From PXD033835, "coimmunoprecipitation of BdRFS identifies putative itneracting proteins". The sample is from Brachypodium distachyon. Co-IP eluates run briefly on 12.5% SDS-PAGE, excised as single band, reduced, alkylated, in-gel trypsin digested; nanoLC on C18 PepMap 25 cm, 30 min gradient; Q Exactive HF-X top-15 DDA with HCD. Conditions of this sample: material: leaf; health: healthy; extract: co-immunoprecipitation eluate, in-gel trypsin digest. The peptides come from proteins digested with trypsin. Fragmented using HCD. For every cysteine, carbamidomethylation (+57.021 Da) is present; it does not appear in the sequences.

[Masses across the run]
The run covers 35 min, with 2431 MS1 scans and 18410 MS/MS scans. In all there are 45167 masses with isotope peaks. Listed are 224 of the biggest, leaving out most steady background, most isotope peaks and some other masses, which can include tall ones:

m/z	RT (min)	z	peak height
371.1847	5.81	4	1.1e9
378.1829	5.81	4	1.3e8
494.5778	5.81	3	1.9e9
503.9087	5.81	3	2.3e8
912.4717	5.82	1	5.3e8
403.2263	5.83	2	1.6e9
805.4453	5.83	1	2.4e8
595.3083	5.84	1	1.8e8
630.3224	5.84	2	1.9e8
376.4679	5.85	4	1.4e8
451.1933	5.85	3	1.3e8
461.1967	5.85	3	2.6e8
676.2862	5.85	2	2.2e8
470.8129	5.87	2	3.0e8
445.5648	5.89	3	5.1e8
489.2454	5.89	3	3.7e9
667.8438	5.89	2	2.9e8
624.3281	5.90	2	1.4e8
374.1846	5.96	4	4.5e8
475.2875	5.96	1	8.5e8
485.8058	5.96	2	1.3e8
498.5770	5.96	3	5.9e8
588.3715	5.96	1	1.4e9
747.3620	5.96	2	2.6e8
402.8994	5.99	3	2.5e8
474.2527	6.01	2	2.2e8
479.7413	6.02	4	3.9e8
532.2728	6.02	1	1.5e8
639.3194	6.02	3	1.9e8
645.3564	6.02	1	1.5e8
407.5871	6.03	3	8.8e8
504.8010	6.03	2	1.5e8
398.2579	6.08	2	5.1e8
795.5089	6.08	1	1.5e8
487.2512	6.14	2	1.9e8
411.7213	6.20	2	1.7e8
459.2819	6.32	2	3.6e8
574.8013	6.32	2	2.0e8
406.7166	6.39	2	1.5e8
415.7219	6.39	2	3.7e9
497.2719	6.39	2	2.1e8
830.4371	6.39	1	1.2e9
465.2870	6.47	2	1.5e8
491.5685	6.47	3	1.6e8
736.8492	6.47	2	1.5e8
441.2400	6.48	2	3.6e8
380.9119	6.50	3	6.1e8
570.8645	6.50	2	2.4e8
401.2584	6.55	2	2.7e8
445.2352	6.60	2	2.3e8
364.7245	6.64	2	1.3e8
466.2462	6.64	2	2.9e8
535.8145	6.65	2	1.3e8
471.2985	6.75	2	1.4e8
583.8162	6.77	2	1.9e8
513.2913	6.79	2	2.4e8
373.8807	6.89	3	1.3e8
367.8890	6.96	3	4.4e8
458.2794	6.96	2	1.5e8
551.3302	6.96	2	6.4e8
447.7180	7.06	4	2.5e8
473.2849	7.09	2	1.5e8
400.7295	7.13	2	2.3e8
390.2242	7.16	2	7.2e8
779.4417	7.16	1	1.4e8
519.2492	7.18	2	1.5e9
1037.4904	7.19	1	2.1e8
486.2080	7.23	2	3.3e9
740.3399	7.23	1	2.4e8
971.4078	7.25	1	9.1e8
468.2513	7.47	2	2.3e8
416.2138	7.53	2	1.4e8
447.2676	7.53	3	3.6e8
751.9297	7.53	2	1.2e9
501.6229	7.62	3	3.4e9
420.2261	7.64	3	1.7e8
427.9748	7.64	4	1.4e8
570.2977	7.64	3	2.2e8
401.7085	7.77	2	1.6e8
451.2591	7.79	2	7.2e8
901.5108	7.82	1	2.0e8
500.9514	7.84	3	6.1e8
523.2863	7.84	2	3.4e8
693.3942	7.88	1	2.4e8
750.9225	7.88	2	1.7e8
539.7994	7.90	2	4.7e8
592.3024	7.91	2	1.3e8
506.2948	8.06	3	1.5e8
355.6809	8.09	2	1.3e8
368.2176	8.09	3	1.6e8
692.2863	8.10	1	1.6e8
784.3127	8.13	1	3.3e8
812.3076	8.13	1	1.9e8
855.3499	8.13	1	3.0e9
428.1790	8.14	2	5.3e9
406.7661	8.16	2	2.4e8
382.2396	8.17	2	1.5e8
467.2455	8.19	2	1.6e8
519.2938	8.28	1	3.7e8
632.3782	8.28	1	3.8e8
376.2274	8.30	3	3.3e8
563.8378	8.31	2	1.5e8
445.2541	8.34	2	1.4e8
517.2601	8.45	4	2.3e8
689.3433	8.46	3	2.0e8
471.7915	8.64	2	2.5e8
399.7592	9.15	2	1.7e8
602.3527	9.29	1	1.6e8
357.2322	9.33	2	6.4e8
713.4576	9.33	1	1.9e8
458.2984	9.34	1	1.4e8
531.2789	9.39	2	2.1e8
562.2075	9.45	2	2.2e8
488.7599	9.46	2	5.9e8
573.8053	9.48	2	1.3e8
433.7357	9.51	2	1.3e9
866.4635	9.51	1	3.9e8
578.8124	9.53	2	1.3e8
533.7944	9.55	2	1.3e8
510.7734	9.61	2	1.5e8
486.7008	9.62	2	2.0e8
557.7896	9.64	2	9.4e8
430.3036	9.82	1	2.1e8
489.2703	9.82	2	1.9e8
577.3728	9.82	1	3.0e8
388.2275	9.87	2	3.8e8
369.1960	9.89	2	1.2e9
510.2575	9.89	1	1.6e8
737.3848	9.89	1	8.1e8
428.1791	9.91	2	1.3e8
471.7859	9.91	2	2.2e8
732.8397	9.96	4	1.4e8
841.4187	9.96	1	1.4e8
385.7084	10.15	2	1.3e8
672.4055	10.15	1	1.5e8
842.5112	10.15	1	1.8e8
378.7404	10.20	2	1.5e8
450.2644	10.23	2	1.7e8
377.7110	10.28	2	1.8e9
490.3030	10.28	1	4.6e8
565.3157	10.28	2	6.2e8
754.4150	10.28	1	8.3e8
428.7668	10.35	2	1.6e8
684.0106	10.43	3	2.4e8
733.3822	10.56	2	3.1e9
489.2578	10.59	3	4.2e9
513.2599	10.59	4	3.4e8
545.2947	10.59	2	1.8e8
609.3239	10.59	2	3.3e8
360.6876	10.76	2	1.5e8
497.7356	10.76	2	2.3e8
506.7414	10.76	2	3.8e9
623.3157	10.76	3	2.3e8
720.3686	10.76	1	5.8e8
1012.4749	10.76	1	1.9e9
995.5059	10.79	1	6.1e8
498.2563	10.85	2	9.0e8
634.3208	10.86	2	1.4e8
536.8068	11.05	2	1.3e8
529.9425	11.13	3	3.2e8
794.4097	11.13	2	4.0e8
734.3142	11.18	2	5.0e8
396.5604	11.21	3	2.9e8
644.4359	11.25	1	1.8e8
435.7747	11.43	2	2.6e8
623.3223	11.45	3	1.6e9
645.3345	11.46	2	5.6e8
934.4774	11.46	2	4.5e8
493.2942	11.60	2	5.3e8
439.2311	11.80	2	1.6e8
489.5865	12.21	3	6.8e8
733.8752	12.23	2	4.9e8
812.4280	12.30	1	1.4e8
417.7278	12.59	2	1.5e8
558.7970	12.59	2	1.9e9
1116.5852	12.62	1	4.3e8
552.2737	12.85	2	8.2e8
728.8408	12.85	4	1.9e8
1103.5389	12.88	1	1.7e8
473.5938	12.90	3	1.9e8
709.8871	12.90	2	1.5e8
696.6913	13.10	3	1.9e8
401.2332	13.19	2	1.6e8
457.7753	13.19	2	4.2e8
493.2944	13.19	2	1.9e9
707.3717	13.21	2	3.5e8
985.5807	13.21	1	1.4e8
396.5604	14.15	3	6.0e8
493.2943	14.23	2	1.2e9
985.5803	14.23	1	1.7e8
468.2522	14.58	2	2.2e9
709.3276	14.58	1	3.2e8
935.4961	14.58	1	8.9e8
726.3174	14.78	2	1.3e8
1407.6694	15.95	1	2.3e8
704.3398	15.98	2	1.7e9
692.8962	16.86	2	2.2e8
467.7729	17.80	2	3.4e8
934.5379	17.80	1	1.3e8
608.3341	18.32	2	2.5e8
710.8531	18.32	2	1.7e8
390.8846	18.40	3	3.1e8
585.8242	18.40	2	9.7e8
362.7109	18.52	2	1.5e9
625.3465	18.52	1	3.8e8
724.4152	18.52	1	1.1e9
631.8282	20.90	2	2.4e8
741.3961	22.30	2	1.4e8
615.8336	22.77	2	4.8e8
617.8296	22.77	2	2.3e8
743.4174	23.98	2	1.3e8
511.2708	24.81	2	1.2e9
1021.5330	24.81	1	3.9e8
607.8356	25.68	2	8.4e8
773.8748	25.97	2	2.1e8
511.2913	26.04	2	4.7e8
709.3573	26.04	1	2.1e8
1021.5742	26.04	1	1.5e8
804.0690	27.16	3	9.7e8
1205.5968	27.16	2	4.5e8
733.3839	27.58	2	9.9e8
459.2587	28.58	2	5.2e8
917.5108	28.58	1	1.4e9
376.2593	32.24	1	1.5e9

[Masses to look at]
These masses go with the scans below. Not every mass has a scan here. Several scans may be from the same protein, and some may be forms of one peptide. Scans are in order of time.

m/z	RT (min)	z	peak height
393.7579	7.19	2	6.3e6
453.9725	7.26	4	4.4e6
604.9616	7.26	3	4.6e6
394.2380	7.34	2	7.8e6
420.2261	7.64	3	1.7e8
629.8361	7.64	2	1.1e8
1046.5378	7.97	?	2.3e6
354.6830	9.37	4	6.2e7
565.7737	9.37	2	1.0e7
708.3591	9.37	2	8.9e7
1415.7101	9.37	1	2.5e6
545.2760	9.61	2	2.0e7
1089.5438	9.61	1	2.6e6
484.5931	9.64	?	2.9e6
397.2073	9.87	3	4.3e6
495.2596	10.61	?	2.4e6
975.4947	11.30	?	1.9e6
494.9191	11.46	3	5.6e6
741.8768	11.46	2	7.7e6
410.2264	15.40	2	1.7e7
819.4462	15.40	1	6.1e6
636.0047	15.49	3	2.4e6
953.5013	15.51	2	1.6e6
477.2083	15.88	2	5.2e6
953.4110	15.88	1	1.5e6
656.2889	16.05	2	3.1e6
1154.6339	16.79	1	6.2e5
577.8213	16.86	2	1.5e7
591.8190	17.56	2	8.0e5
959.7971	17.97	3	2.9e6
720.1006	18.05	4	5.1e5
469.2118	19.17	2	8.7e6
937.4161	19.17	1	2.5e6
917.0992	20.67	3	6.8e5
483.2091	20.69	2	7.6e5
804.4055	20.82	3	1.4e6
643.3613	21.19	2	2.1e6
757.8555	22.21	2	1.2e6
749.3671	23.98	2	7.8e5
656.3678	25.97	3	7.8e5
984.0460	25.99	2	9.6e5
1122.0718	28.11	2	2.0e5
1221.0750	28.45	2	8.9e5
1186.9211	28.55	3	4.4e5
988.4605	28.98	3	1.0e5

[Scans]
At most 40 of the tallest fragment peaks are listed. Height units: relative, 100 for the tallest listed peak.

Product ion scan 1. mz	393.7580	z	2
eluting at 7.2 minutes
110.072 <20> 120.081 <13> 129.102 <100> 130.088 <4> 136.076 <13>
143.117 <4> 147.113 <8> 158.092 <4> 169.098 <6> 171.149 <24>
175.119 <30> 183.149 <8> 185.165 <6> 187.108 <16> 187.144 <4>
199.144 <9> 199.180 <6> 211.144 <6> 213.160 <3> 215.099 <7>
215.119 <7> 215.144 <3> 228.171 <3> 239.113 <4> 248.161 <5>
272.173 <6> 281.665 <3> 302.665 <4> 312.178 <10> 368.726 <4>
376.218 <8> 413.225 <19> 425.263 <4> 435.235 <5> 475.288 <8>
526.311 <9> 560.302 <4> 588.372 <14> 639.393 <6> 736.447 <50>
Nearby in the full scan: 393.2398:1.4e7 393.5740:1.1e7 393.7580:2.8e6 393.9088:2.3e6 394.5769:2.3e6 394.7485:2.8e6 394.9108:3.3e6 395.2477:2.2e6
Identified fragments:
| m/z | ion |
|---|---|
| 147.113 | y1 |
| 248.161 | y2 |
| 376.218 | y4 |
| 475.288 | y5 |
| 588.372 | y6 |
| 199.144 | b2 |
| 129.102 | y1-H2O |
| 130.088 | y1-NH3 |
| 171.149 | a2 |
Sequence: VVIVGATK
Estimated probability: 0.90
Not ruled out: none

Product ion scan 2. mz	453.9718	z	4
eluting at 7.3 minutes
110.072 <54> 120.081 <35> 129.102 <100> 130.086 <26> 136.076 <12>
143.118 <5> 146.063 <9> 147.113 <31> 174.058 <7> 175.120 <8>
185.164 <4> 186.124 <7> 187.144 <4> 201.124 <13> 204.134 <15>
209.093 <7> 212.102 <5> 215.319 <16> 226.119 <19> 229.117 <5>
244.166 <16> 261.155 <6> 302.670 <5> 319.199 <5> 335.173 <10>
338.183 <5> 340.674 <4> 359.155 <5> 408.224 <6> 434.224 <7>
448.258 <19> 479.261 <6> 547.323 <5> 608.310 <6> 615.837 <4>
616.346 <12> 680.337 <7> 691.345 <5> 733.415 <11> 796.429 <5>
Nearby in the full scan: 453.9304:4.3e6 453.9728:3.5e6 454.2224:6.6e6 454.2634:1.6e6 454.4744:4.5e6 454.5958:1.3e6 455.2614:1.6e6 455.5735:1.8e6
Identified fragments:
| m/z | ion |
|---|---|
| 147.113 | y1 |
| 261.155 | y2 |
| 408.224 | y3 |
| 479.261 | y4 |
| 359.155 | b3 |
| 680.337 | b6 |
| 340.674 | b6 2+ |
| 129.102 | y1-H2O |
| 130.086 | y1-NH3 |
| 691.345 | y6-CH4SO |
| 226.119 | b2-H2O |
| 110.072 | imm. H |
| 120.081 | imm. F |
Sequence: DKDLAHIGAHM[Oxidation]EAFNK
Estimated probability: 0.90
Not ruled out: none

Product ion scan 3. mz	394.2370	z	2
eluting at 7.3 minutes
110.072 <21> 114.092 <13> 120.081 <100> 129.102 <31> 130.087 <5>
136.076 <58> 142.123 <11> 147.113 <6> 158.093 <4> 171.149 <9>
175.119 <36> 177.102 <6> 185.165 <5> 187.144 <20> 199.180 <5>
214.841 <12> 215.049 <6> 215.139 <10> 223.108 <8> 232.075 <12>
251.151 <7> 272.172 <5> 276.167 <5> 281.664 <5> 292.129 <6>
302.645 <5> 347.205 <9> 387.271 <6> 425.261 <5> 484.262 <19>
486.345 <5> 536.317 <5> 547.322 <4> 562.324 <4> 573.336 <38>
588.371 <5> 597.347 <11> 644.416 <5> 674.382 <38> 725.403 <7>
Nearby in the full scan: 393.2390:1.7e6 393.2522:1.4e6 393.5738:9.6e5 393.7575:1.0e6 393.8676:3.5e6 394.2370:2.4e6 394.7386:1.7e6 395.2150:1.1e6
Identified fragments:
| m/z | ion |
|---|---|
| 175.119 | y1 |
| 387.271 | y3 |
| 573.336 | y5 |
| 674.382 | y6 |
| 215.139 | b2 |
| 158.093 | y1-NH3 |
| 187.144 | a2 |
Sequence: ITGELVR
Estimated probability: 0.95
Not ruled out: none

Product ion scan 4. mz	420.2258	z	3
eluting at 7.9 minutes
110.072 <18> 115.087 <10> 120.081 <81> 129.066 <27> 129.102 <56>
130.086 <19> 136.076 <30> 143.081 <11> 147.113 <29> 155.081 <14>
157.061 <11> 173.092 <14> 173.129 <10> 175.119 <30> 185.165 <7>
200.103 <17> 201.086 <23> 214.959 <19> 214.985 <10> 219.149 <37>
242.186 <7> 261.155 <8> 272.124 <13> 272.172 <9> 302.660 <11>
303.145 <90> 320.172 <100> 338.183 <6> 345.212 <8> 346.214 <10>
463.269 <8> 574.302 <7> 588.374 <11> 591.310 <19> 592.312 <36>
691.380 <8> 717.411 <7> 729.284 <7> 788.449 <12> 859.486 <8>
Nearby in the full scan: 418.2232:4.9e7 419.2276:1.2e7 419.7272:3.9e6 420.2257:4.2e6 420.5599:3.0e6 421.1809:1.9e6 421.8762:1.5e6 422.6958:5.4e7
Identified fragments:
| m/z | ion |
|---|---|
| 147.113 | y1 |
| 588.374 | y5 |
| 717.411 | y6 |
| 788.449 | y7 |
| 859.486 | y8 |
| 129.066 | b2 |
| 200.103 | b3 |
| 129.102 | y1-H2O |
| 130.086 | y1-NH3 |
Sequence: AGAAEAAEAELKK
Estimated probability: 0.99
Not ruled out: none

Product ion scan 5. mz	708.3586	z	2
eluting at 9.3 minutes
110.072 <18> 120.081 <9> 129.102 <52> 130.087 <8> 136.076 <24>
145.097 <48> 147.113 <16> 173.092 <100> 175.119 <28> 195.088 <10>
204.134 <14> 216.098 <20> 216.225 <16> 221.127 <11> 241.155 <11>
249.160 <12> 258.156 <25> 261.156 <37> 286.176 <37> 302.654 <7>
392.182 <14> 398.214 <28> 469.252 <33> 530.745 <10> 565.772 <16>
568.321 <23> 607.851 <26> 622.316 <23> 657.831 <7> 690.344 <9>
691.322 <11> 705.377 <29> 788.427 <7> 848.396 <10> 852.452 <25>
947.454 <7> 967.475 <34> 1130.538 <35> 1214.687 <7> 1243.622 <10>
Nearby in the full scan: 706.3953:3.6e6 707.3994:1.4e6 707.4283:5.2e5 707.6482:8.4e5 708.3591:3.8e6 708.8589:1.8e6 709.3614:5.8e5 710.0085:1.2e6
Identified fragments:
| m/z | ion |
|---|---|
| 147.113 | y1 |
| 204.134 | y2 |
| 261.156 | y3 |
| 398.214 | y4 |
| 469.252 | y5 |
| 568.321 | y6 |
| 705.377 | y7 |
| 852.452 | y8 |
| 967.475 | y9 |
| 1130.538 | y10 |
| 565.772 | y10 2+ |
| 1243.622 | y11 |
| 622.316 | y11 2+ |
| 657.831 | y12 2+ |
| 173.092 | b2 |
| 286.176 | b3 |
| 848.396 | b7 |
| 947.454 | b8 |
| 129.102 | y1-H2O |
| 130.087 | y1-NH3 |
| 145.097 | a2 |
| 195.088 | int. HG |
| 392.182 | int. LYD |
| 110.072 | imm. H |
| 120.081 | imm. F |
| 136.076 | imm. Y |
Sequence: TALYDFHVAHGGK
Estimated probability: 0.99
Not ruled out: none

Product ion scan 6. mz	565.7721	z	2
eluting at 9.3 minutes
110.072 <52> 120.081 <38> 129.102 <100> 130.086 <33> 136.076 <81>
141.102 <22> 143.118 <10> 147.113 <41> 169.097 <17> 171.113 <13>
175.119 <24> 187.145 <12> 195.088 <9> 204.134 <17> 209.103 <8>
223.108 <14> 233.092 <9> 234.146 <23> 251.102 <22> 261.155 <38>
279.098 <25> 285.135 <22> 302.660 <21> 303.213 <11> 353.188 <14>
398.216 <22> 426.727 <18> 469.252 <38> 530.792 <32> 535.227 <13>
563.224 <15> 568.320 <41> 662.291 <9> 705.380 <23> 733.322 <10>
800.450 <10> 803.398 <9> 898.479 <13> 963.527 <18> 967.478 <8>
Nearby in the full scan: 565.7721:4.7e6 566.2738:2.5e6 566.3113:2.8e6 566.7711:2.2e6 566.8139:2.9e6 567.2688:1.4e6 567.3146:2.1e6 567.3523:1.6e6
Against scan 5, the neutral mass is about 285.17 Da lighter. The two peak together, so the shorter may have broken off the longer in the ion source. Recurring here: scan 5's y1, y2, y3, y4, y5, y6, y7 and y9. Moved by the same mass: that scan's b7 to 563.224 (b4 here), b8 to 662.291 (b5 here).
Identified fragments:
| m/z | ion |
|---|---|
| 147.113 | y1 |
| 204.134 | y2 |
| 261.155 | y3 |
| 398.216 | y4 |
| 469.252 | y5 |
| 568.320 | y6 |
| 705.380 | y7 |
| 353.188 | y7 2+ |
| 426.727 | y8 2+ |
| 967.478 | y9 |
| 279.098 | b2 |
| 563.224 | b4 |
| 662.291 | b5 |
| 733.322 | b6 |
| 129.102 | y1-H2O |
| 130.086 | y1-NH3 |
| 251.102 | a2 |
| 535.227 | a4 |
| 143.118 | int. VA-CO |
| 171.113 | int. VA |
| 195.088 | int. HG |
| 209.103 | int. AH |
| 285.135 | int. FH |
| 110.072 | imm. H |
| 120.081 | imm. F |
| 136.076 | imm. Y |
Sequence: YDFHVAHGGK
Estimated probability: 0.99
Not ruled out: none

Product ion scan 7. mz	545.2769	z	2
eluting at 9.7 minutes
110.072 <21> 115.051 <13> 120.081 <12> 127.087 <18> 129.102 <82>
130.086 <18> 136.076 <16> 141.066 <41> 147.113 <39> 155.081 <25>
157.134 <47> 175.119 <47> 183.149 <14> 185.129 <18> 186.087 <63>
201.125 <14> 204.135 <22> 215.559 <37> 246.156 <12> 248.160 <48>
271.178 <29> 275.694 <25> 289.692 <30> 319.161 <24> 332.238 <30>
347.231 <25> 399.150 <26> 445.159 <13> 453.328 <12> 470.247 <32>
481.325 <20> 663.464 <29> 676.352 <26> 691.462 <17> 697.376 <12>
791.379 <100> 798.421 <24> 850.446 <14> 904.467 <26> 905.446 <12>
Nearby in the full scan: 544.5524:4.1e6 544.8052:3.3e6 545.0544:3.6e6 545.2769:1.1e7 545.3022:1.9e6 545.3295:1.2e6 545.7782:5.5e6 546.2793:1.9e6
Identified fragments:
| m/z | ion |
|---|---|
| 147.113 | y1 |
| 248.160 | y2 |
| 347.231 | y3 |
| 676.352 | y6 |
| 791.379 | y7 |
| 904.467 | y8 |
| 115.051 | b2 |
| 186.087 | b3 |
| 129.102 | y1-H2O |
| 130.086 | y1-NH3 |
| 445.159 | int. DDS[Formyl]V |
Sequence: GGAIDDS[Formyl]VVTK
Estimated probability: 0.85
Not ruled out: none

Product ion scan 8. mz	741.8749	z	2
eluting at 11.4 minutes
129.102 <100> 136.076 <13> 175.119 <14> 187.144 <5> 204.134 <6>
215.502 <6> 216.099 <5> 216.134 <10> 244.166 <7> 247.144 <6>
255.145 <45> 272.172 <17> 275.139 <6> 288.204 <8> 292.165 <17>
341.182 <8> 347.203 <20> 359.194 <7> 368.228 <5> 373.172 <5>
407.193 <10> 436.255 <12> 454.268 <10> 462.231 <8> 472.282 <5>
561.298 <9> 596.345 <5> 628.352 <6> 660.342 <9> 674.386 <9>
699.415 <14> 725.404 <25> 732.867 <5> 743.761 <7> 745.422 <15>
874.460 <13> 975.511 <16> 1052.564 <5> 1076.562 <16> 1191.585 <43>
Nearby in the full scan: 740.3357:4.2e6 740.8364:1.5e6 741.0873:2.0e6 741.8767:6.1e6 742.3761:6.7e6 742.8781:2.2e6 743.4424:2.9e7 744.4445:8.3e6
Identified fragments:
| m/z | ion |
|---|---|
| 175.119 | y1 |
| 347.203 | y3 |
| 462.231 | y4 |
| 561.298 | y5 |
| 674.386 | y6 |
| 745.422 | y7 |
| 874.460 | y8 |
| 975.511 | y9 |
| 1076.562 | y10 |
| 1191.585 | y11 |
| 660.342 | y12 2+ |
| 292.165 | b2 |
| 407.193 | b3 |
| 275.139 | b2-NH3 |
| 732.867 | precursor-H2O 2+ |
| 136.076 | imm. Y |
Sequence: YKDTTEALVDATR
Estimated probability: 0.98
Not ruled out: none

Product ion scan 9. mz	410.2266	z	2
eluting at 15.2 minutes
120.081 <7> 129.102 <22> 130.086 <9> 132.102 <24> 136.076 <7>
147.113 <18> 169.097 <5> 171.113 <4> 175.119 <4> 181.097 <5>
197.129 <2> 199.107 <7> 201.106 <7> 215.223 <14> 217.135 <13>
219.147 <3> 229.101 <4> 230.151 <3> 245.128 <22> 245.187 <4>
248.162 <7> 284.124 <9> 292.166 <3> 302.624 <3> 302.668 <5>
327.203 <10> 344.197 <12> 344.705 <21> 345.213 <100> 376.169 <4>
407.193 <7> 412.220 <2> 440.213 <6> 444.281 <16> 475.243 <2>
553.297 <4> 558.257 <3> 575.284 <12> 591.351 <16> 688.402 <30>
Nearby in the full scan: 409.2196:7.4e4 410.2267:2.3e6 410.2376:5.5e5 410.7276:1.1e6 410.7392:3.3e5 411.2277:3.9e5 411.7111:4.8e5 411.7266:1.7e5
Identified fragments:
| m/z | ion |
|---|---|
| 147.113 | y1 |
| 248.162 | y2 |
| 345.213 | y3 |
| 444.281 | y4 |
| 591.351 | y5 |
| 688.402 | y6 |
| 344.705 | y6 2+ |
| 229.101 | b2 |
| 376.169 | b3 |
| 129.102 | y1-H2O |
| 130.086 | y1-NH3 |
| 230.151 | y2-H2O |
| 327.203 | y3-H2O |
| 201.106 | a2 |
| 171.113 | int. PT-CO |
| 181.097 | int. PT-H2O |
| 197.129 | int. VP |
| 199.107 | int. PT |
| 217.135 | int. PF-CO |
| 245.128 | int. PF |
| 344.197 | int. PFV |
| 120.081 | imm. F |
Sequence: MPFVPTK
Estimated probability: 0.99
Not ruled out: none

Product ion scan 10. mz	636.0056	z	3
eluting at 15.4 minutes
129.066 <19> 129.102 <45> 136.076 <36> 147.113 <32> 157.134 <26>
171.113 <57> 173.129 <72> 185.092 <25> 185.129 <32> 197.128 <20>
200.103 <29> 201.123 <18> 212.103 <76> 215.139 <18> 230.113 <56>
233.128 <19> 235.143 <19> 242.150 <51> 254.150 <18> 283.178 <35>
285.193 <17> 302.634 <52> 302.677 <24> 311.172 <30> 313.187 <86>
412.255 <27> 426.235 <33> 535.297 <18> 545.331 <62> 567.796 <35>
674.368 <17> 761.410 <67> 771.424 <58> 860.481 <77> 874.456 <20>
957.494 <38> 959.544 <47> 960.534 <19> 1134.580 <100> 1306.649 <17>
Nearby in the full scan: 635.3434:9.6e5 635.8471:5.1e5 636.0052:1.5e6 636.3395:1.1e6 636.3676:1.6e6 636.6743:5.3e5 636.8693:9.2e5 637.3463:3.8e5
Identified fragments:
| m/z | ion |
|---|---|
| 147.113 | y1 |
| 874.456 | y8 |
| 1134.580 | y10 |
| 567.796 | y10 2+ |
| 1306.649 | y12 |
| 129.066 | b2 |
| 230.113 | b3 |
| 129.102 | y1-H2O |
| 212.103 | b3-H2O |
| 311.172 | b4-H2O |
| 136.076 | imm. Y |
Sequence: GATVGTLTAPYNDAEAVKK
Estimated probability: 0.90
Not ruled out: none

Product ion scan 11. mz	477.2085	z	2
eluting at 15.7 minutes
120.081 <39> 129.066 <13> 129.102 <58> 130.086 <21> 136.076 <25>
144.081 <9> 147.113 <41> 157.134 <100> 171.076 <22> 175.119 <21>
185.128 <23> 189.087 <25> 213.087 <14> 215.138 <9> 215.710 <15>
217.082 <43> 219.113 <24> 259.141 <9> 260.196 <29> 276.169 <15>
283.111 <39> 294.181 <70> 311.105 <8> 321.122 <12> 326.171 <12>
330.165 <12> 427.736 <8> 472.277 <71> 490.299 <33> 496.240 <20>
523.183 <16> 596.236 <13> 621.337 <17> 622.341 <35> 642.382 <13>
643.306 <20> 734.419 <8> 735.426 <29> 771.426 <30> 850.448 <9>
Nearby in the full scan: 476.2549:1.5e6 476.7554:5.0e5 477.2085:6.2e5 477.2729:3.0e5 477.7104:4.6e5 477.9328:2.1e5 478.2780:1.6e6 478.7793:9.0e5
Identified fragments:
| m/z | ion |
|---|---|
| 147.113 | y1 |
| 294.181 | y2 |
| 496.240 | y4 |
| 643.306 | y5 |
| 311.105 | b2 |
| 129.102 | y1-H2O |
| 130.086 | y1-NH3 |
| 596.236 | b5-CH4SO |
| 283.111 | a2 |
| 120.081 | imm. F |
| 136.076 | imm. Y |
Sequence: M[Oxidation]YFSDFK
Estimated probability: 0.99
Not ruled out: none
Probable co-eluting peptide: TDLMTITR (2+, m/z 475.75): y1 175.119, b2 217.082, y2 276.169, b3 330.165, y4 490.299, y5 621.337, y6 734.419

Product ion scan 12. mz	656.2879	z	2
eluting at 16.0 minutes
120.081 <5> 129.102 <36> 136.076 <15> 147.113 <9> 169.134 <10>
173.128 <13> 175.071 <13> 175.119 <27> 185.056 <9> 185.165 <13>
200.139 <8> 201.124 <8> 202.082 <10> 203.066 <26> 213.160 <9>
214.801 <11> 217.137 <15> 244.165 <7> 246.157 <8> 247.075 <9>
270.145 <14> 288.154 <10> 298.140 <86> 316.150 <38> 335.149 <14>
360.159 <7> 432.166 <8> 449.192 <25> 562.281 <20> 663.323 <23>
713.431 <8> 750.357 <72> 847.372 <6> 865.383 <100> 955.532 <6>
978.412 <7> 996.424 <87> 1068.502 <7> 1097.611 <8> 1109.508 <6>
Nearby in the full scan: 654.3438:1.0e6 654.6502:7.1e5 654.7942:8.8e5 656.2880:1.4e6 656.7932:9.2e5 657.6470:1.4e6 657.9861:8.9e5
Identified fragments:
| m/z | ion |
|---|---|
| 175.119 | y1 |
| 335.149 | y2 |
| 449.192 | y3 |
| 562.281 | y4 |
| 663.323 | y5 |
| 750.357 | y6 |
| 865.383 | y7 |
| 996.424 | y8 |
| 1109.508 | y9 |
| 203.066 | b2 |
| 316.150 | b3 |
| 432.166 | y3-NH3 |
| 847.372 | y7-H2O |
| 978.412 | y8-H2O |
| 185.056 | b2-H2O |
| 298.140 | b3-H2O |
| 175.071 | a2 |
| 288.154 | a3 |
| 173.128 | int. SI-CO |
| 201.124 | int. SI |
| 247.075 | int. MD |
| 360.159 | int. IMD |
Sequence: DSIMDSTLNCR
Estimated probability: 0.99
Not ruled out: none

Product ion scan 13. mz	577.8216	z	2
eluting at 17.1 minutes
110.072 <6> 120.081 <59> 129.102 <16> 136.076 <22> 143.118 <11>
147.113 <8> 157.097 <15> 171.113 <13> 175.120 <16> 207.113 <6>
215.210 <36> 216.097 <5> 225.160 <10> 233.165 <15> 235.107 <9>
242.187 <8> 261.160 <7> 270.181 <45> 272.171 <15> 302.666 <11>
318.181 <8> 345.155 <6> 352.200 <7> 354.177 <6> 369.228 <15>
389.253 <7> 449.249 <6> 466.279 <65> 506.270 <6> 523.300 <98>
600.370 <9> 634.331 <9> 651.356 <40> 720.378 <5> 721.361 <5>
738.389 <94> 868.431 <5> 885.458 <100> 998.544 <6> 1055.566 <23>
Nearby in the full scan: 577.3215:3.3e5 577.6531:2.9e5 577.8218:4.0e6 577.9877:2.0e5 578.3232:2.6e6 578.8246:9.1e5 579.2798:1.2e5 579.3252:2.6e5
Identified fragments:
| m/z | ion |
|---|---|
| 175.120 | y1 |
| 272.171 | y2 |
| 369.228 | y3 |
| 466.279 | y4 |
| 523.300 | y5 |
| 651.356 | y6 |
| 738.389 | y7 |
| 885.458 | y8 |
| 998.544 | y9 |
| 1055.566 | y10 |
| 157.097 | b2 |
| 270.181 | b3 |
| 352.200 | y3-NH3 |
| 449.249 | y4-NH3 |
| 506.270 | y5-NH3 |
| 634.331 | y6-NH3 |
| 720.378 | y7-H2O |
| 721.361 | y7-NH3 |
| 868.431 | y8-NH3 |
| 129.102 | a2 |
| 242.187 | a3 |
| 143.118 | int. GI-CO |
| 171.113 | int. GI |
| 207.113 | int. FS-CO |
| 216.097 | int. SQ |
| 233.165 | int. IF-CO |
| 235.107 | int. FS |
| 261.160 | int. IF |
| 318.181 | int. GIF |
| 120.081 | imm. F |
Sequence: VGIFSQGPPPR
Estimated probability: 0.99
Not ruled out: none

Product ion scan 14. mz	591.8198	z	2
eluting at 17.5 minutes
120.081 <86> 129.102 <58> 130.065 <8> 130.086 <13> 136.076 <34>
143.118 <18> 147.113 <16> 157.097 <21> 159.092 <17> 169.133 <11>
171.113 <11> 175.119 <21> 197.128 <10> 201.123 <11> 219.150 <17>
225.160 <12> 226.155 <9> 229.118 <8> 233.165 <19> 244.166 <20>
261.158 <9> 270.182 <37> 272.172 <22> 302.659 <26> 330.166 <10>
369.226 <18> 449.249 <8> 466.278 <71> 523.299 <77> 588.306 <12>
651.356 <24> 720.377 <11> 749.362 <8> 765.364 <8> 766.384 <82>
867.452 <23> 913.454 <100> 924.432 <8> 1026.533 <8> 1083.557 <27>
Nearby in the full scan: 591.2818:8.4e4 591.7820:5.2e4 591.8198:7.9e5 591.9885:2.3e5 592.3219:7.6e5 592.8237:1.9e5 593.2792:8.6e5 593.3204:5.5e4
Against scan 13, the neutral mass is about 28.00 Da heavier. The peaks in common include that scan's b2, b3, y1, y2, y3, y4, y5 and y6. Moved by the same mass: scan 13's y7 to 766.384, y8 to 913.454, y9 to 1026.533, y10 to 1083.557.
Identified fragments:
| m/z | ion |
|---|---|
| 175.119 | y1 |
| 272.172 | y2 |
| 369.226 | y3 |
| 466.278 | y4 |
| 523.299 | y5 |
| 651.356 | y6 |
| 766.384 | y7 |
| 913.454 | y8 |
| 1026.533 | y9 |
| 1083.557 | y10 |
| 157.097 | b2 |
| 270.182 | b3 |
| 449.249 | y4-NH3 |
| 749.362 | y7-NH3 |
| 129.102 | a2 |
| 143.118 | int. GI-CO |
| 171.113 | int. GI |
| 233.165 | int. IF-CO |
| 261.158 | int. IF |
| 120.081 | imm. F |
Sequence: VGIFS[Formyl]QGPPPR
Estimated probability: 0.90
Not ruled out: none

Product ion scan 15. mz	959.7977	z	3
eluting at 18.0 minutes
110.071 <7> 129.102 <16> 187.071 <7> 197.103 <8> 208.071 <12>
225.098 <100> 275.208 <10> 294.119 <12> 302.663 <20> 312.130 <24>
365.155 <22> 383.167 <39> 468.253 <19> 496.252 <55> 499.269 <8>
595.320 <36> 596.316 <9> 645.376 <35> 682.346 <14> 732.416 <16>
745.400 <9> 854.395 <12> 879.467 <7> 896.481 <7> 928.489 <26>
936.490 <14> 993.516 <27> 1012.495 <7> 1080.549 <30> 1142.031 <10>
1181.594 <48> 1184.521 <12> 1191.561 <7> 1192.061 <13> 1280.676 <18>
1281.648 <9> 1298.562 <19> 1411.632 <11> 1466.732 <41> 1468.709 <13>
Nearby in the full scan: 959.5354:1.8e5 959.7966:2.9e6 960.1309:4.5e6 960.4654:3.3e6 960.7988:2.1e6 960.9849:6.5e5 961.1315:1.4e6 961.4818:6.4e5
Identified fragments:
| m/z | ion |
|---|---|
| 275.208 | y2 |
| 645.376 | y5 |
| 732.416 | y6 |
| 879.467 | y7 |
| 936.490 | y8 |
| 993.516 | y9 |
| 1080.549 | y10 |
| 1181.594 | y11 |
| 1280.676 | y12 |
| 1466.732 | y14 |
| 1012.495 | y20 2+ |
| 1142.031 | y23 2+ |
| 1191.561 | y24 2+ |
| 225.098 | b2 |
| 312.130 | b3 |
| 383.167 | b4 |
| 496.252 | b5 |
| 595.320 | b6 |
| 682.346 | b7 |
| 854.395 | b9 |
| 1184.521 | b13 |
| 1298.562 | b14 |
| 1411.632 | b15 |
| 129.102 | y1-H2O |
| 294.119 | b3-H2O |
| 365.155 | b4-H2O |
| 197.103 | a2 |
| 468.253 | a5 |
| 187.071 | int. GE |
| 499.269 | int. PCLK |
| 110.071 | imm. H |
| 1192.061 | y24 2+ M+1 |
Sequence: SHSAIVSGDGSGENIGEVTSGGFSPCLKK
Estimated probability: 0.99
Not ruled out: none

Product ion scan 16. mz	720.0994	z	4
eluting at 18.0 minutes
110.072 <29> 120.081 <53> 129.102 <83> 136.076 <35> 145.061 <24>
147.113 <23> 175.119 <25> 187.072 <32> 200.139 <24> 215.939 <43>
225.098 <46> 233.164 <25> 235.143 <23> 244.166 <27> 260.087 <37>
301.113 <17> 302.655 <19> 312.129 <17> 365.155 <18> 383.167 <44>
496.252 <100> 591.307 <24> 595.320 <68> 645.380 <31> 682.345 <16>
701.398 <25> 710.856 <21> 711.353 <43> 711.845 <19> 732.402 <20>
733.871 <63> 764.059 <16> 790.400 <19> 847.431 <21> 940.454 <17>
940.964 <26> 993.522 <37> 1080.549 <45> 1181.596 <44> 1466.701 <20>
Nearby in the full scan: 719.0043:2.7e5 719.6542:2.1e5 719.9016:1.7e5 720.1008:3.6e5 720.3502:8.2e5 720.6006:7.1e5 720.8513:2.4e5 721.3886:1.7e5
Same neutral mass as scan 15, in a different charge state and at about the same time. Shared peaks include that scan's b5, b6, b7, y5, y6, y9, y10 and y11.
Identified fragments:
| m/z | ion |
|---|---|
| 147.113 | y1 |
| 645.380 | y5 |
| 732.402 | y6 |
| 993.522 | y9 |
| 1080.549 | y10 |
| 1181.596 | y11 |
| 591.307 | y11 2+ |
| 733.871 | y14 2+ |
| 790.400 | y15 2+ |
| 847.431 | y16 2+ |
| 940.454 | y18 2+ |
| 225.098 | b2 |
| 312.129 | b3 |
| 383.167 | b4 |
| 496.252 | b5 |
| 595.320 | b6 |
| 682.345 | b7 |
| 129.102 | y1-H2O |
| 365.155 | b4-H2O |
| 145.061 | int. SG |
| 187.072 | int. GE |
| 260.087 | int. SGD |
| 301.113 | int. GEN |
| 110.072 | imm. H |
| 120.081 | imm. F |
Sequence: SHSAIVSGDGSGENIGEVTSGGFSPCLKK
Estimated probability: 0.99
Not ruled out: none

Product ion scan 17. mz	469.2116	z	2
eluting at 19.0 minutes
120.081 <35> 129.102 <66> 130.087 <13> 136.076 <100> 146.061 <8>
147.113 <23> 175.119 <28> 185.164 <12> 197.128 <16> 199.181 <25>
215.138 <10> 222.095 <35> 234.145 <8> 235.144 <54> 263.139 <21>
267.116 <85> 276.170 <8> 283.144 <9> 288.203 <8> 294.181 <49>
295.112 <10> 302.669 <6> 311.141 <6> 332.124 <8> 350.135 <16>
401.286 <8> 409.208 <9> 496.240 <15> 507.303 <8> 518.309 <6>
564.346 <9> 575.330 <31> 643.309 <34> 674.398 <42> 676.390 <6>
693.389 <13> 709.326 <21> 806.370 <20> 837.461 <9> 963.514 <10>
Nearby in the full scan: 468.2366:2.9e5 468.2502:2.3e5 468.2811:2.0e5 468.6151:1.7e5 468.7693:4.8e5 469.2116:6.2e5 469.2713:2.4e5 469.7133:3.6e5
Against scan 11, the neutral mass is about 15.99 Da lighter. Recurring here: that scan's y1, y2, y4 and y5. Shifted by that mass: scan 11's b2 to 295.112.
Identified fragments:
| m/z | ion |
|---|---|
| 147.113 | y1 |
| 294.181 | y2 |
| 409.208 | y3 |
| 496.240 | y4 |
| 643.309 | y5 |
| 806.370 | y6 |
| 295.112 | b2 |
| 129.102 | y1-H2O |
| 130.087 | y1-NH3 |
| 276.170 | y2-H2O |
| 267.116 | a2 |
| 283.144 | int. YF-CO |
| 311.141 | int. YF |
| 332.124 | int. FSD-H2O |
| 350.135 | int. FSD |
| 120.081 | imm. F |
| 136.076 | imm. Y |
Sequence: MYFSDFK
Estimated probability: 0.99
Not ruled out: none

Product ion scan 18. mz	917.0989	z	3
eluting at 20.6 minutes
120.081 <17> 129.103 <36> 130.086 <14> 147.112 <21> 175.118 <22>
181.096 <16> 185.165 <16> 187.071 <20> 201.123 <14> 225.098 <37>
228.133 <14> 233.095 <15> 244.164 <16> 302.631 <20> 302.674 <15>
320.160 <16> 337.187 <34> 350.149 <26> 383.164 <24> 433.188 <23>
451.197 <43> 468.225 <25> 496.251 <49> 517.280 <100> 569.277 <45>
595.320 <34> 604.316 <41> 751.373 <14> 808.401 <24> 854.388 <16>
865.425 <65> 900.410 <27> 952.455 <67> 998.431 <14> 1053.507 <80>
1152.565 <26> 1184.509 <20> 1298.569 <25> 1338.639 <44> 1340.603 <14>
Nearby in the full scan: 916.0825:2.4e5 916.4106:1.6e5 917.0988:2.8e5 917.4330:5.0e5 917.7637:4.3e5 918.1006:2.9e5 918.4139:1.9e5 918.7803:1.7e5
Relative to scan 16, this peptide measures about 128.09 Da lighter. The peaks in common include scan 16's b2, b4, b5, b6 and y1. Shifted by that mass: that scan's y5 to 517.280 (y4 here), y6 to 604.316 (y5 here), y9 to 865.425 (y8 here), y10 to 952.455 (y9 here), y11 to 1053.507 (y10 here).
Identified fragments:
| m/z | ion |
|---|---|
| 147.112 | y1 |
| 517.280 | y4 |
| 604.316 | y5 |
| 751.373 | y6 |
| 808.401 | y7 |
| 865.425 | y8 |
| 952.455 | y9 |
| 1053.507 | y10 |
| 1152.565 | y11 |
| 1338.639 | y13 |
| 225.098 | b2 |
| 383.164 | b4 |
| 496.251 | b5 |
| 595.320 | b6 |
| 854.388 | b9 |
| 1184.509 | b13 |
| 1298.569 | b14 |
| 129.103 | y1-H2O |
| 130.086 | y1-NH3 |
| 468.225 | y9-NH3 2+ |
| 187.071 | int. GE |
| 201.123 | int. VT |
| 228.133 | int. NI |
| 120.081 | imm. F |
Sequence: SHSAIVSGDGSGENIGEVTSGGFSPCLK
Estimated probability: 0.99
Not ruled out: none

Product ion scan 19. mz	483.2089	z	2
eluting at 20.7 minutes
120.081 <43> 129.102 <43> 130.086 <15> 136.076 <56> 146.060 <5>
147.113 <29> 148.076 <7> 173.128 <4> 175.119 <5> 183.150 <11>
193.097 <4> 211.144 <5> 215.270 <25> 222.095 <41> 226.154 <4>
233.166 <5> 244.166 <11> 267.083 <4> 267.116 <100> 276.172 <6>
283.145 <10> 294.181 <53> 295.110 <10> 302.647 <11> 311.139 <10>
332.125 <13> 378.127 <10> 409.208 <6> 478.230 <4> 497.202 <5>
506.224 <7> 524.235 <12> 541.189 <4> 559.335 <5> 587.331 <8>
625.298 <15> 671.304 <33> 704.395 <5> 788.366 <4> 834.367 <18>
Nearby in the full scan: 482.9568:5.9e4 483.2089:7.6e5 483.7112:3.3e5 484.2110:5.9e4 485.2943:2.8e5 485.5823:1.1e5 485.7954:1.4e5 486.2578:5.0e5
Against scan 17, this peptide measures about 27.99 Da heavier. Recurring here: scan 17's b2, y1, y2 and y3. Moved by the same mass: that scan's y4 to 524.235, y5 to 671.304, y6 to 834.367.
Identified fragments:
| m/z | ion |
|---|---|
| 147.113 | y1 |
| 294.181 | y2 |
| 409.208 | y3 |
| 524.235 | y4 |
| 671.304 | y5 |
| 834.367 | y6 |
| 295.110 | b2 |
| 129.102 | y1-H2O |
| 130.086 | y1-NH3 |
| 276.172 | y2-H2O |
| 506.224 | y4-H2O |
| 267.116 | a2 |
| 283.145 | int. YF-CO |
| 311.139 | int. YF |
| 378.127 | int. FS[Formyl]D |
| 541.189 | int. YFS[Formyl]D |
| 120.081 | imm. F |
| 136.076 | imm. Y |
Sequence: MYFS[Formyl]DFK
Estimated probability: 0.90
Not ruled out: none

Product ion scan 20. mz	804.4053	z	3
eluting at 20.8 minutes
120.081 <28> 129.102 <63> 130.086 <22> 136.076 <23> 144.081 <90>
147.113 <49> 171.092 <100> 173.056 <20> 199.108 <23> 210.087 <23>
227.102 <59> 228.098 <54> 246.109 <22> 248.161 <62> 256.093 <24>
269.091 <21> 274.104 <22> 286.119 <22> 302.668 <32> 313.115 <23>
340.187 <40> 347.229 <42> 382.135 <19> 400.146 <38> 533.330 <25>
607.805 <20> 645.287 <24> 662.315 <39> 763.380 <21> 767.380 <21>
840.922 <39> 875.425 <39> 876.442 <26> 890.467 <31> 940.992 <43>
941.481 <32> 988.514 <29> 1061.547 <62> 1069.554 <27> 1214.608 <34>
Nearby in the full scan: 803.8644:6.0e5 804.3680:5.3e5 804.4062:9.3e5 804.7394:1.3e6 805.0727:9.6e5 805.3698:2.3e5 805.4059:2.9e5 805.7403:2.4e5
Relative to scan 7, this peptide measures about 1321.65 Da heavier. Shared peaks include scan 7's y1, y2 and y3.
Identified fragments:
| m/z | ion |
|---|---|
| 147.113 | y1 |
| 248.161 | y2 |
| 347.229 | y3 |
| 533.330 | y5 |
| 763.380 | y7 |
| 1061.547 | y11 |
| 840.922 | y16 2+ |
| 890.467 | y17 2+ |
| 940.992 | y18 2+ |
| 1069.554 | y21 2+ |
| 173.056 | b2 |
| 274.104 | b3 |
| 129.102 | y1-H2O |
| 130.086 | y1-NH3 |
| 988.514 | y19-H2O 2+ |
| 256.093 | b3-H2O |
| 313.115 | b4-H2O |
| 400.146 | b5-H2O |
| 246.109 | a3 |
| 120.081 | imm. F |
Sequence: DGTGSLTVFTNEKGGAIDDSVVTK
Estimated probability: 0.99
Not ruled out: none

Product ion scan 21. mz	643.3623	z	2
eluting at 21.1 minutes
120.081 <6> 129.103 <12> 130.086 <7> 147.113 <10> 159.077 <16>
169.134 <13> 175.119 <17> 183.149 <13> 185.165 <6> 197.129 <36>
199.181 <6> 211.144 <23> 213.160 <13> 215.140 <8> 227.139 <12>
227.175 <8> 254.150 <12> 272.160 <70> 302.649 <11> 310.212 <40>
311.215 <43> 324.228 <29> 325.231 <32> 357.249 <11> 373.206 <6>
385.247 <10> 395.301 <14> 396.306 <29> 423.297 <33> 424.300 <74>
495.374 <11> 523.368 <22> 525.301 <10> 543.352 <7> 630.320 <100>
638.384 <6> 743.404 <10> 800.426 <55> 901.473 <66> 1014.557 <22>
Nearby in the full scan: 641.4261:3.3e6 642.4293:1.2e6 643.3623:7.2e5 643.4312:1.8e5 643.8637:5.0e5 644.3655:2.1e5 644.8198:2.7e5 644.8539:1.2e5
Identified fragments:
| m/z | ion |
|---|---|
| 175.119 | y1 |
| 630.320 | y6 |
| 743.404 | y7 |
| 800.426 | y8 |
| 901.473 | y9 |
| 1014.557 | y10 |
| 159.077 | b2 |
| 272.160 | b3 |
| 385.247 | b4 |
| 254.150 | b3-H2O |
| 525.301 | b6-H2O |
| 638.384 | b7-H2O |
| 357.249 | a4 |
| 183.149 | int. LP-CO |
| 197.129 | int. LT-H2O |
| 199.181 | int. LL-CO |
| 211.144 | int. LP |
| 215.140 | int. LT |
| 227.175 | int. LL |
Sequence: TGLLTGLPGATER
Estimated probability: 0.99
Not ruled out: none

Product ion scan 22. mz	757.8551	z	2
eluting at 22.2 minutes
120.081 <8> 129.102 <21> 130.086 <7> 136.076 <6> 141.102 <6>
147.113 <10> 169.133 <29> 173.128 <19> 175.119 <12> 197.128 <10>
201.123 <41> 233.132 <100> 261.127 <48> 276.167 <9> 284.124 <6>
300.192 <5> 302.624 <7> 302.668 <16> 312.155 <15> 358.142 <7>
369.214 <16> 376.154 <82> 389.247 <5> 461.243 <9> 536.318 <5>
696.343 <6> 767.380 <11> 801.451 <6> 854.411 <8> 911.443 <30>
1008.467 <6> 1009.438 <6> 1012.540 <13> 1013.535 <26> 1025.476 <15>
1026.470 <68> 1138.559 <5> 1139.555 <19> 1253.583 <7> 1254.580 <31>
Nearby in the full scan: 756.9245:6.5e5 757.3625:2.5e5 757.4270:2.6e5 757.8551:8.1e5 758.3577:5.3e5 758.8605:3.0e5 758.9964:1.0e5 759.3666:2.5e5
Identified fragments:
| m/z | ion |
|---|---|
| 175.119 | y1 |
| 276.167 | y2 |
| 389.247 | y3 |
| 536.318 | y4 |
| 696.343 | y5 |
| 767.380 | y6 |
| 854.411 | y7 |
| 911.443 | y8 |
| 1026.470 | y9 |
| 1139.555 | y10 |
| 1254.580 | y11 |
| 261.127 | b2 |
| 376.154 | b3 |
| 1008.467 | y9-H2O |
| 1009.438 | y9-NH3 |
| 197.128 | b2-CH4SO |
| 312.155 | b3-CH4SO |
| 358.142 | b3-H2O |
| 233.132 | a2 |
| 120.081 | imm. F |
Sequence: M[Oxidation]IDIN[Deamidated]GSACFLTR
Estimated probability: 0.99
Not ruled out: none

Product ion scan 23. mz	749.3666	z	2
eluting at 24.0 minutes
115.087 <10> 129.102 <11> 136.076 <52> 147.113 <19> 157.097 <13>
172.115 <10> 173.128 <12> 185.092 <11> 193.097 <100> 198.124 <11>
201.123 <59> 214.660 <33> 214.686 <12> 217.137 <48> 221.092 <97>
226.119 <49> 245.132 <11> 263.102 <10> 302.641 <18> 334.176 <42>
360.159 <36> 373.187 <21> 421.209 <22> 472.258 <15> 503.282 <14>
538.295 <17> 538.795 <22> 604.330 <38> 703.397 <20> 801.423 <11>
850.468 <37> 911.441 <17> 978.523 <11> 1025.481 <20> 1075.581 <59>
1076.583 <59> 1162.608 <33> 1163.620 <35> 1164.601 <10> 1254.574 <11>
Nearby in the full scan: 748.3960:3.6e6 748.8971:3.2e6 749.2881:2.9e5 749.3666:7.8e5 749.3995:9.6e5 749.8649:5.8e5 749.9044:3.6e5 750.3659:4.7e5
Identified fragments:
| m/z | ion |
|---|---|
| 911.441 | y8 |
| 1025.481 | y9 |
| 245.132 | b2 |
| 360.159 | b3 |
| 217.137 | a2 |
Sequence: MIDINGSACFLTR
Estimated probability: 0.90
Not ruled out: none
Probable co-eluting peptide: GYISPQFVTNLEK (2+, m/z 748.40): y1 147.113, b2 221.092, b3 334.176, b4 421.209, y4 503.282, y5 604.330, y6 703.397, y7 850.468, y8 978.523, y9 1075.581, y10 1162.608

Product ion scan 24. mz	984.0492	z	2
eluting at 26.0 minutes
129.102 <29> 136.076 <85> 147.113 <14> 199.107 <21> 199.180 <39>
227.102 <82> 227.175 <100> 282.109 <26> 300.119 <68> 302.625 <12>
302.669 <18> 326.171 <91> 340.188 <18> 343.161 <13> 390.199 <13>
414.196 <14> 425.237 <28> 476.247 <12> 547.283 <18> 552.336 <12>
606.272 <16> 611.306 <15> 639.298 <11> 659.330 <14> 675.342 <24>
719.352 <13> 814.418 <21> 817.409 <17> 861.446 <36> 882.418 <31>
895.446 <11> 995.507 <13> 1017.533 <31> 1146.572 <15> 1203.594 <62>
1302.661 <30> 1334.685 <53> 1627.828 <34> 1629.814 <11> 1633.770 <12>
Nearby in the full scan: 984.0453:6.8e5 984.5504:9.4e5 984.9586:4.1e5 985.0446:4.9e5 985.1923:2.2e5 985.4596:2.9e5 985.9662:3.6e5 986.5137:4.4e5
Identified fragments:
| m/z | ion |
|---|---|
| 147.113 | y1 |
| 476.247 | y4 |
| 547.283 | y5 |
| 675.342 | y6 |
| 861.446 | y8 |
| 1017.533 | y10 |
| 1146.572 | y11 |
| 1203.594 | y12 |
| 1302.661 | y13 |
| 1627.828 | y16 |
| 814.418 | y16 2+ |
| 227.175 | b2 |
| 129.102 | y1-H2O |
| 199.180 | a2 |
| 326.171 | int. PEV |
| 340.188 | int. IPE |
| 343.161 | int. VGEG |
| 425.237 | int. PEVV |
| 611.306 | int. PEVVGE |
Sequence: LLIPEVVGEGVSVQANTNK
Estimated probability: 0.99
Not ruled out: none

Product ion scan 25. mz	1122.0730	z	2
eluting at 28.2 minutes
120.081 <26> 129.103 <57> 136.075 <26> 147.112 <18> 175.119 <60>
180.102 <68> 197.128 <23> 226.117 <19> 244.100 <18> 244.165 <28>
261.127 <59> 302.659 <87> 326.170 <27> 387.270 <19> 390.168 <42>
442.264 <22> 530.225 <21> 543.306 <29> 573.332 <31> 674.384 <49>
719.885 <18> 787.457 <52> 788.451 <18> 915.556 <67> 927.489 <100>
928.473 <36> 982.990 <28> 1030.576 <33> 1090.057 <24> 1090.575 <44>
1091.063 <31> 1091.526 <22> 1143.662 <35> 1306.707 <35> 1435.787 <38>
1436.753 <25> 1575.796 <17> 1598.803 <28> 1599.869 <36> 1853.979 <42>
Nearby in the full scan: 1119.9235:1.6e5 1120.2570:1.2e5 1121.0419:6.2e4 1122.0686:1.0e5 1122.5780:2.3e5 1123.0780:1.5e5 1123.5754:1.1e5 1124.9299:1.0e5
Against scan 3, this peptide measures about 1455.67 Da heavier. The peaks in common include scan 3's y1, y3, y5 and y6.
Identified fragments:
| m/z | ion |
|---|---|
| 175.119 | y1 |
| 387.270 | y3 |
| 573.332 | y5 |
| 674.384 | y6 |
| 787.457 | y7 |
| 915.556 | y8 |
| 1030.576 | y9 |
| 1143.662 | y10 |
| 1435.787 | y12 |
| 1853.979 | y16 |
| 927.489 | y16 2+ |
| 261.127 | b2 |
| 390.168 | b3 |
| 982.990 | y17-H2O 2+ |
| 197.128 | b2-CH4SO |
| 326.170 | b3-CH4SO |
| 136.075 | imm. Y |
Sequence: LM[Oxidation]EPGTYEYLDKITGELVR
Estimated probability: 0.99
Not ruled out: none

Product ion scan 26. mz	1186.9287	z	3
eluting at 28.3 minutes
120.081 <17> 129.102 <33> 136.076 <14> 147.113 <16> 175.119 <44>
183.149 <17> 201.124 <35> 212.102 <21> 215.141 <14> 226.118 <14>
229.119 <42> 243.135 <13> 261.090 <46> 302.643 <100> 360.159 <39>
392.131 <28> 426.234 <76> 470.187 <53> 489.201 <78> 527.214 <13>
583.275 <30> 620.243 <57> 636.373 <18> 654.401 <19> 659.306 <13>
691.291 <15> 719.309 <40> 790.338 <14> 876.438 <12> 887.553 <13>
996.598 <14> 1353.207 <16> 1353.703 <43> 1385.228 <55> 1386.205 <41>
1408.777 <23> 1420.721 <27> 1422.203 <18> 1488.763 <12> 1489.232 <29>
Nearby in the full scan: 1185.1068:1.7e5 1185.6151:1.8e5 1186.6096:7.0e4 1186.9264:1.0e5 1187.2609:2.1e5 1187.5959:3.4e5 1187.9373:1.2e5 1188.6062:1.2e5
Identified fragments:
| m/z | ion |
|---|---|
| 175.119 | y1 |
| 654.401 | y5 |
| 996.598 | y9 |
| 1385.228 | y27 2+ |
| 1420.721 | y28 2+ |
| 229.119 | b2 |
| 360.159 | b3 |
| 489.201 | b4 |
| 620.243 | b5 |
| 719.309 | b6 |
| 790.338 | b7 |
| 1353.207 | y27-CH4SO 2+ |
| 201.124 | a2 |
| 226.118 | int. PAG |
| 392.131 | int. MEM |
| 136.076 | imm. Y |
| 1353.703 | y27-CH4SO 2+ M+1 |
Sequence: DIMEMVAPAGPM[Oxidation]YQAGTLSGNPLAMTAGIHTLKR
Estimated probability: 0.50
Not ruled out: DIMEMVAPAGPMYQAGTLSGNPLAM[Oxidation]TAGIHTLKR (confidence 0.40)
Positional isomers that this scan does not fully resolve.

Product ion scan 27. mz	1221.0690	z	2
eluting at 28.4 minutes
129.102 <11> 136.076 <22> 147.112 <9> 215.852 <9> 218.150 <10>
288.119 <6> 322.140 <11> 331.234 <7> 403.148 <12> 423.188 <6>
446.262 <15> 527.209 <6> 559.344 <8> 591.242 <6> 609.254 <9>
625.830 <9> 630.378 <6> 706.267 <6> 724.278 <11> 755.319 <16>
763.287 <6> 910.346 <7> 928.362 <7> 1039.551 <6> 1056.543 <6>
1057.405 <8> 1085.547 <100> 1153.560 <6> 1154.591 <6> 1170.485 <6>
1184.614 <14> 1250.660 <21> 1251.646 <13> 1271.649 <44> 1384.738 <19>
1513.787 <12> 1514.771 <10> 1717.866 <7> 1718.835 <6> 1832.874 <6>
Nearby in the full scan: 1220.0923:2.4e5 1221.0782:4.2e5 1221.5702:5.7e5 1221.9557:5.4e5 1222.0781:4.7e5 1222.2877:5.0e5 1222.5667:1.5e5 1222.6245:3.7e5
Identified fragments:
| m/z | ion |
|---|---|
| 147.112 | y1 |
| 218.150 | y2 |
| 331.234 | y3 |
| 446.262 | y4 |
| 559.344 | y5 |
| 630.378 | y6 |
| 1085.547 | y10 |
| 1184.614 | y11 |
| 1271.649 | y12 |
| 1384.738 | y13 |
| 1513.787 | y14 |
| 1717.866 | y16 |
| 1832.874 | y17 |
| 322.140 | b3 |
| 423.188 | b4 |
| 609.254 | b6 |
| 724.278 | b7 |
| 928.362 | b9 |
| 1057.405 | b10 |
| 1170.485 | b11 |
| 129.102 | y1-H2O |
| 591.242 | b6-H2O |
| 706.267 | b7-H2O |
| 763.287 | b8-H2O |
| 910.346 | b9-H2O |
| 288.119 | int. TGE |
| 403.148 | int. TGED |
| 527.209 | int. PS[Formyl]ENA |
| 136.076 | imm. Y |
Sequence: TGYTGEDGFEISVPS[Formyl]ENALDLAK
Estimated probability: 0.85
Not ruled out: none

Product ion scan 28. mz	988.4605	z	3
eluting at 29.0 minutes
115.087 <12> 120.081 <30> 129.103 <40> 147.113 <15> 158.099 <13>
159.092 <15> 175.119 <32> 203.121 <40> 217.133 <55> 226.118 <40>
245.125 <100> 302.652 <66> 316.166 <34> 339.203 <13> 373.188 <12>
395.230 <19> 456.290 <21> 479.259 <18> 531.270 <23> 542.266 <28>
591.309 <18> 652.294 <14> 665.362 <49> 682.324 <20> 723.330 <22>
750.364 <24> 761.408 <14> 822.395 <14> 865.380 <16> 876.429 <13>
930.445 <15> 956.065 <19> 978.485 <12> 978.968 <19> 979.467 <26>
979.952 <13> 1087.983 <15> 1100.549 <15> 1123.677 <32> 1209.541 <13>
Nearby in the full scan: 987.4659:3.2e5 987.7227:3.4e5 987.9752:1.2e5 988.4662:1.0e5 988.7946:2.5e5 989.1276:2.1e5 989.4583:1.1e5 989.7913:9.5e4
Against scan 12, the neutral mass is about 1651.80 Da heavier. Recurring here: scan 12's y1, y6 and y7.
Identified fragments:
| m/z | ion |
|---|---|
| 175.119 | y1 |
| 750.364 | y6 |
| 865.380 | y7 |
| 930.445 | y15 2+ |
| 978.968 | y16 2+ |
| 1087.983 | y18 2+ |
| 1209.541 | y20 2+ |
| 876.429 | b15 2+ |
| 203.121 | a2 |
| 316.166 | int. PFA |
| 339.203 | int. PIQ |
| 373.188 | int. PFAG |
| 120.081 | imm. F |
| 159.092 | imm. W |
| 979.467 | y16 2+ M+1 |
Sequence: MVPFAGWSMPIQYKDSIM[Oxidation]DSTLNCR
Estimated probability: 0.90
Not ruled out: none

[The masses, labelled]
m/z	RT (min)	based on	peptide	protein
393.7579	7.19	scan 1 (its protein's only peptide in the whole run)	VVIVGATK	Dihydrodipicolinate reductase N-terminal domain-containing protein (I1HAH7) (rests on one peptide)
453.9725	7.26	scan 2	DKDLAHIGAHM[Oxidation]EAFNK	Aminomethyltransferase (I1J202)
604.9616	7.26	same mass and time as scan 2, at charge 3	DKDLAHIGAHM[Oxidation]EAFNK	Aminomethyltransferase (I1J202)
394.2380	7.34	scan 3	ITGELVR	Glutamate-1-semialdehyde 2,1-aminomutase, chloroplastic (I1I8X4)
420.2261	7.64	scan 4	AGAAEAAEAELKK	Aminomethyltransferase (I1J202)
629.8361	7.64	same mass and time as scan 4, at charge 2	AGAAEAAEAELKK	Aminomethyltransferase (I1J202)
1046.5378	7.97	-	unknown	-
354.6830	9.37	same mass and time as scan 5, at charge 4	TALYDFHVAHGGK	Aminomethyltransferase (I1J202)
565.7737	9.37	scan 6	YDFHVAHGGK	Aminomethyltransferase (I1J202)
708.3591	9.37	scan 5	TALYDFHVAHGGK	Aminomethyltransferase (I1J202)
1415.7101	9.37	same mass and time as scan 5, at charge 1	TALYDFHVAHGGK	Aminomethyltransferase (I1J202)
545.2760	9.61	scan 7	GGAIDDS[Formyl]VVTK	Aminomethyltransferase (I1J202)
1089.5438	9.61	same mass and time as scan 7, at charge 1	GGAIDDS[Formyl]VVTK	Aminomethyltransferase (I1J202)
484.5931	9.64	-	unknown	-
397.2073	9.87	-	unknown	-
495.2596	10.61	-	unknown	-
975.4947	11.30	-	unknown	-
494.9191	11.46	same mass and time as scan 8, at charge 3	YKDTTEALVDATR	NAD-dependent epimerase/dehydratase domain-containing protein (I1GSM3)
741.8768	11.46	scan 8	YKDTTEALVDATR	NAD-dependent epimerase/dehydratase domain-containing protein (I1GSM3)
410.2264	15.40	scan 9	MPFVPTK	Aminomethyltransferase (I1J202)
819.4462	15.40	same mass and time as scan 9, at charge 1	MPFVPTK	Aminomethyltransferase (I1J202)
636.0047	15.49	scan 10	GATVGTLTAPYNDAEAVKK	Glutamate-1-semialdehyde 2,1-aminomutase, chloroplastic (I1I8X4)
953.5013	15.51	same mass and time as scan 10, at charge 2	GATVGTLTAPYNDAEAVKK	Glutamate-1-semialdehyde 2,1-aminomutase, chloroplastic (I1I8X4)
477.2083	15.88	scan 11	M[Oxidation]YFSDFK	Aminomethyltransferase (I1J202)
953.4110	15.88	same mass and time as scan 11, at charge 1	M[Oxidation]YFSDFK	Aminomethyltransferase (I1J202)
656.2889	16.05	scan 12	DSIMDSTLNCR	Aminomethyltransferase (I1J202)
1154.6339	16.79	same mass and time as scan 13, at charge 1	VGIFSQGPPPR	Aminomethyltransferase (I1J202)
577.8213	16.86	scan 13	VGIFSQGPPPR	Aminomethyltransferase (I1J202)
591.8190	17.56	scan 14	VGIFS[Formyl]QGPPPR	Aminomethyltransferase (I1J202)
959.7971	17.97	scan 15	SHSAIVSGDGSGENIGEVTSGGFSPCLKK	Aminomethyltransferase (I1J202)
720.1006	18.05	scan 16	SHSAIVSGDGSGENIGEVTSGGFSPCLKK	Aminomethyltransferase (I1J202)
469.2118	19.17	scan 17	MYFSDFK	Aminomethyltransferase (I1J202)
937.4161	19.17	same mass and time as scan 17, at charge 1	MYFSDFK	Aminomethyltransferase (I1J202)
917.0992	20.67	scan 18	SHSAIVSGDGSGENIGEVTSGGFSPCLK	Aminomethyltransferase (I1J202)
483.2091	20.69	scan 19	MYFS[Formyl]DFK	Aminomethyltransferase (I1J202)
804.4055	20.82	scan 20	DGTGSLTVFTNEKGGAIDDSVVTK	Aminomethyltransferase (I1J202)
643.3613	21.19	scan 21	TGLLTGLPGATER	NAD-dependent epimerase/dehydratase domain-containing protein (I1GSM3)
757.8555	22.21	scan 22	M[Oxidation]IDIN[Deamidated]GSACFLTR	Aminomethyltransferase (I1J202)
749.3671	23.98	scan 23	MIDINGSACFLTR	Aminomethyltransferase (I1J202)
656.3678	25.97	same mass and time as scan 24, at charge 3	LLIPEVVGEGVSVQANTNK	NAD-dependent epimerase/dehydratase domain-containing protein (I1GSM3)
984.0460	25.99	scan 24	LLIPEVVGEGVSVQANTNK	NAD-dependent epimerase/dehydratase domain-containing protein (I1GSM3)
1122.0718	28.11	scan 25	LM[Oxidation]EPGTYEYLDKITGELVR	Glutamate-1-semialdehyde 2,1-aminomutase, chloroplastic (I1I8X4)
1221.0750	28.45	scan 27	TGYTGEDGFEISVPS[Formyl]ENALDLAK	Aminomethyltransferase (I1J202)
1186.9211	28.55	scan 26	DIMEMVAPAGPM[Oxidation]YQAGTLSGNPLAMTAGIHTLKR (site uncertain)	Glutamate-1-semialdehyde 2,1-aminomutase, chloroplastic (I1I8X4)
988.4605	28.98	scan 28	MVPFAGWSMPIQYKDSIM[Oxidation]DSTLNCR	Aminomethyltransferase (I1J202)

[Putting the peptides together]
- Scans 2, 4, 5, 6, 7, 9, 11, 12, 13, 14, 15, 16, 17, 18, 19, 20, 22, 23, 27 and 28: 15 peptides of Aminomethyltransferase (LOC100824957, I1J202). These scans cover residues 27-77, 115-138, 154-169, 207-249, 327-366 and 400-406 of its 411 residues.
- Scans 3, 10, 25 and 26: 4 peptides of Glutamate-1-semialdehyde 2,1-aminomutase, chloroplastic (LOC100845106, I1I8X4). These scans cover residues 218-236 and 328-380 of its 472 residues.
- Scans 8, 21 and 24: 3 peptides of NAD-dependent epimerase/dehydratase domain-containing protein (LOC100842525, I1GSM3). These scans cover residues 41-53, 93-105 and 291-309 of its 338 residues.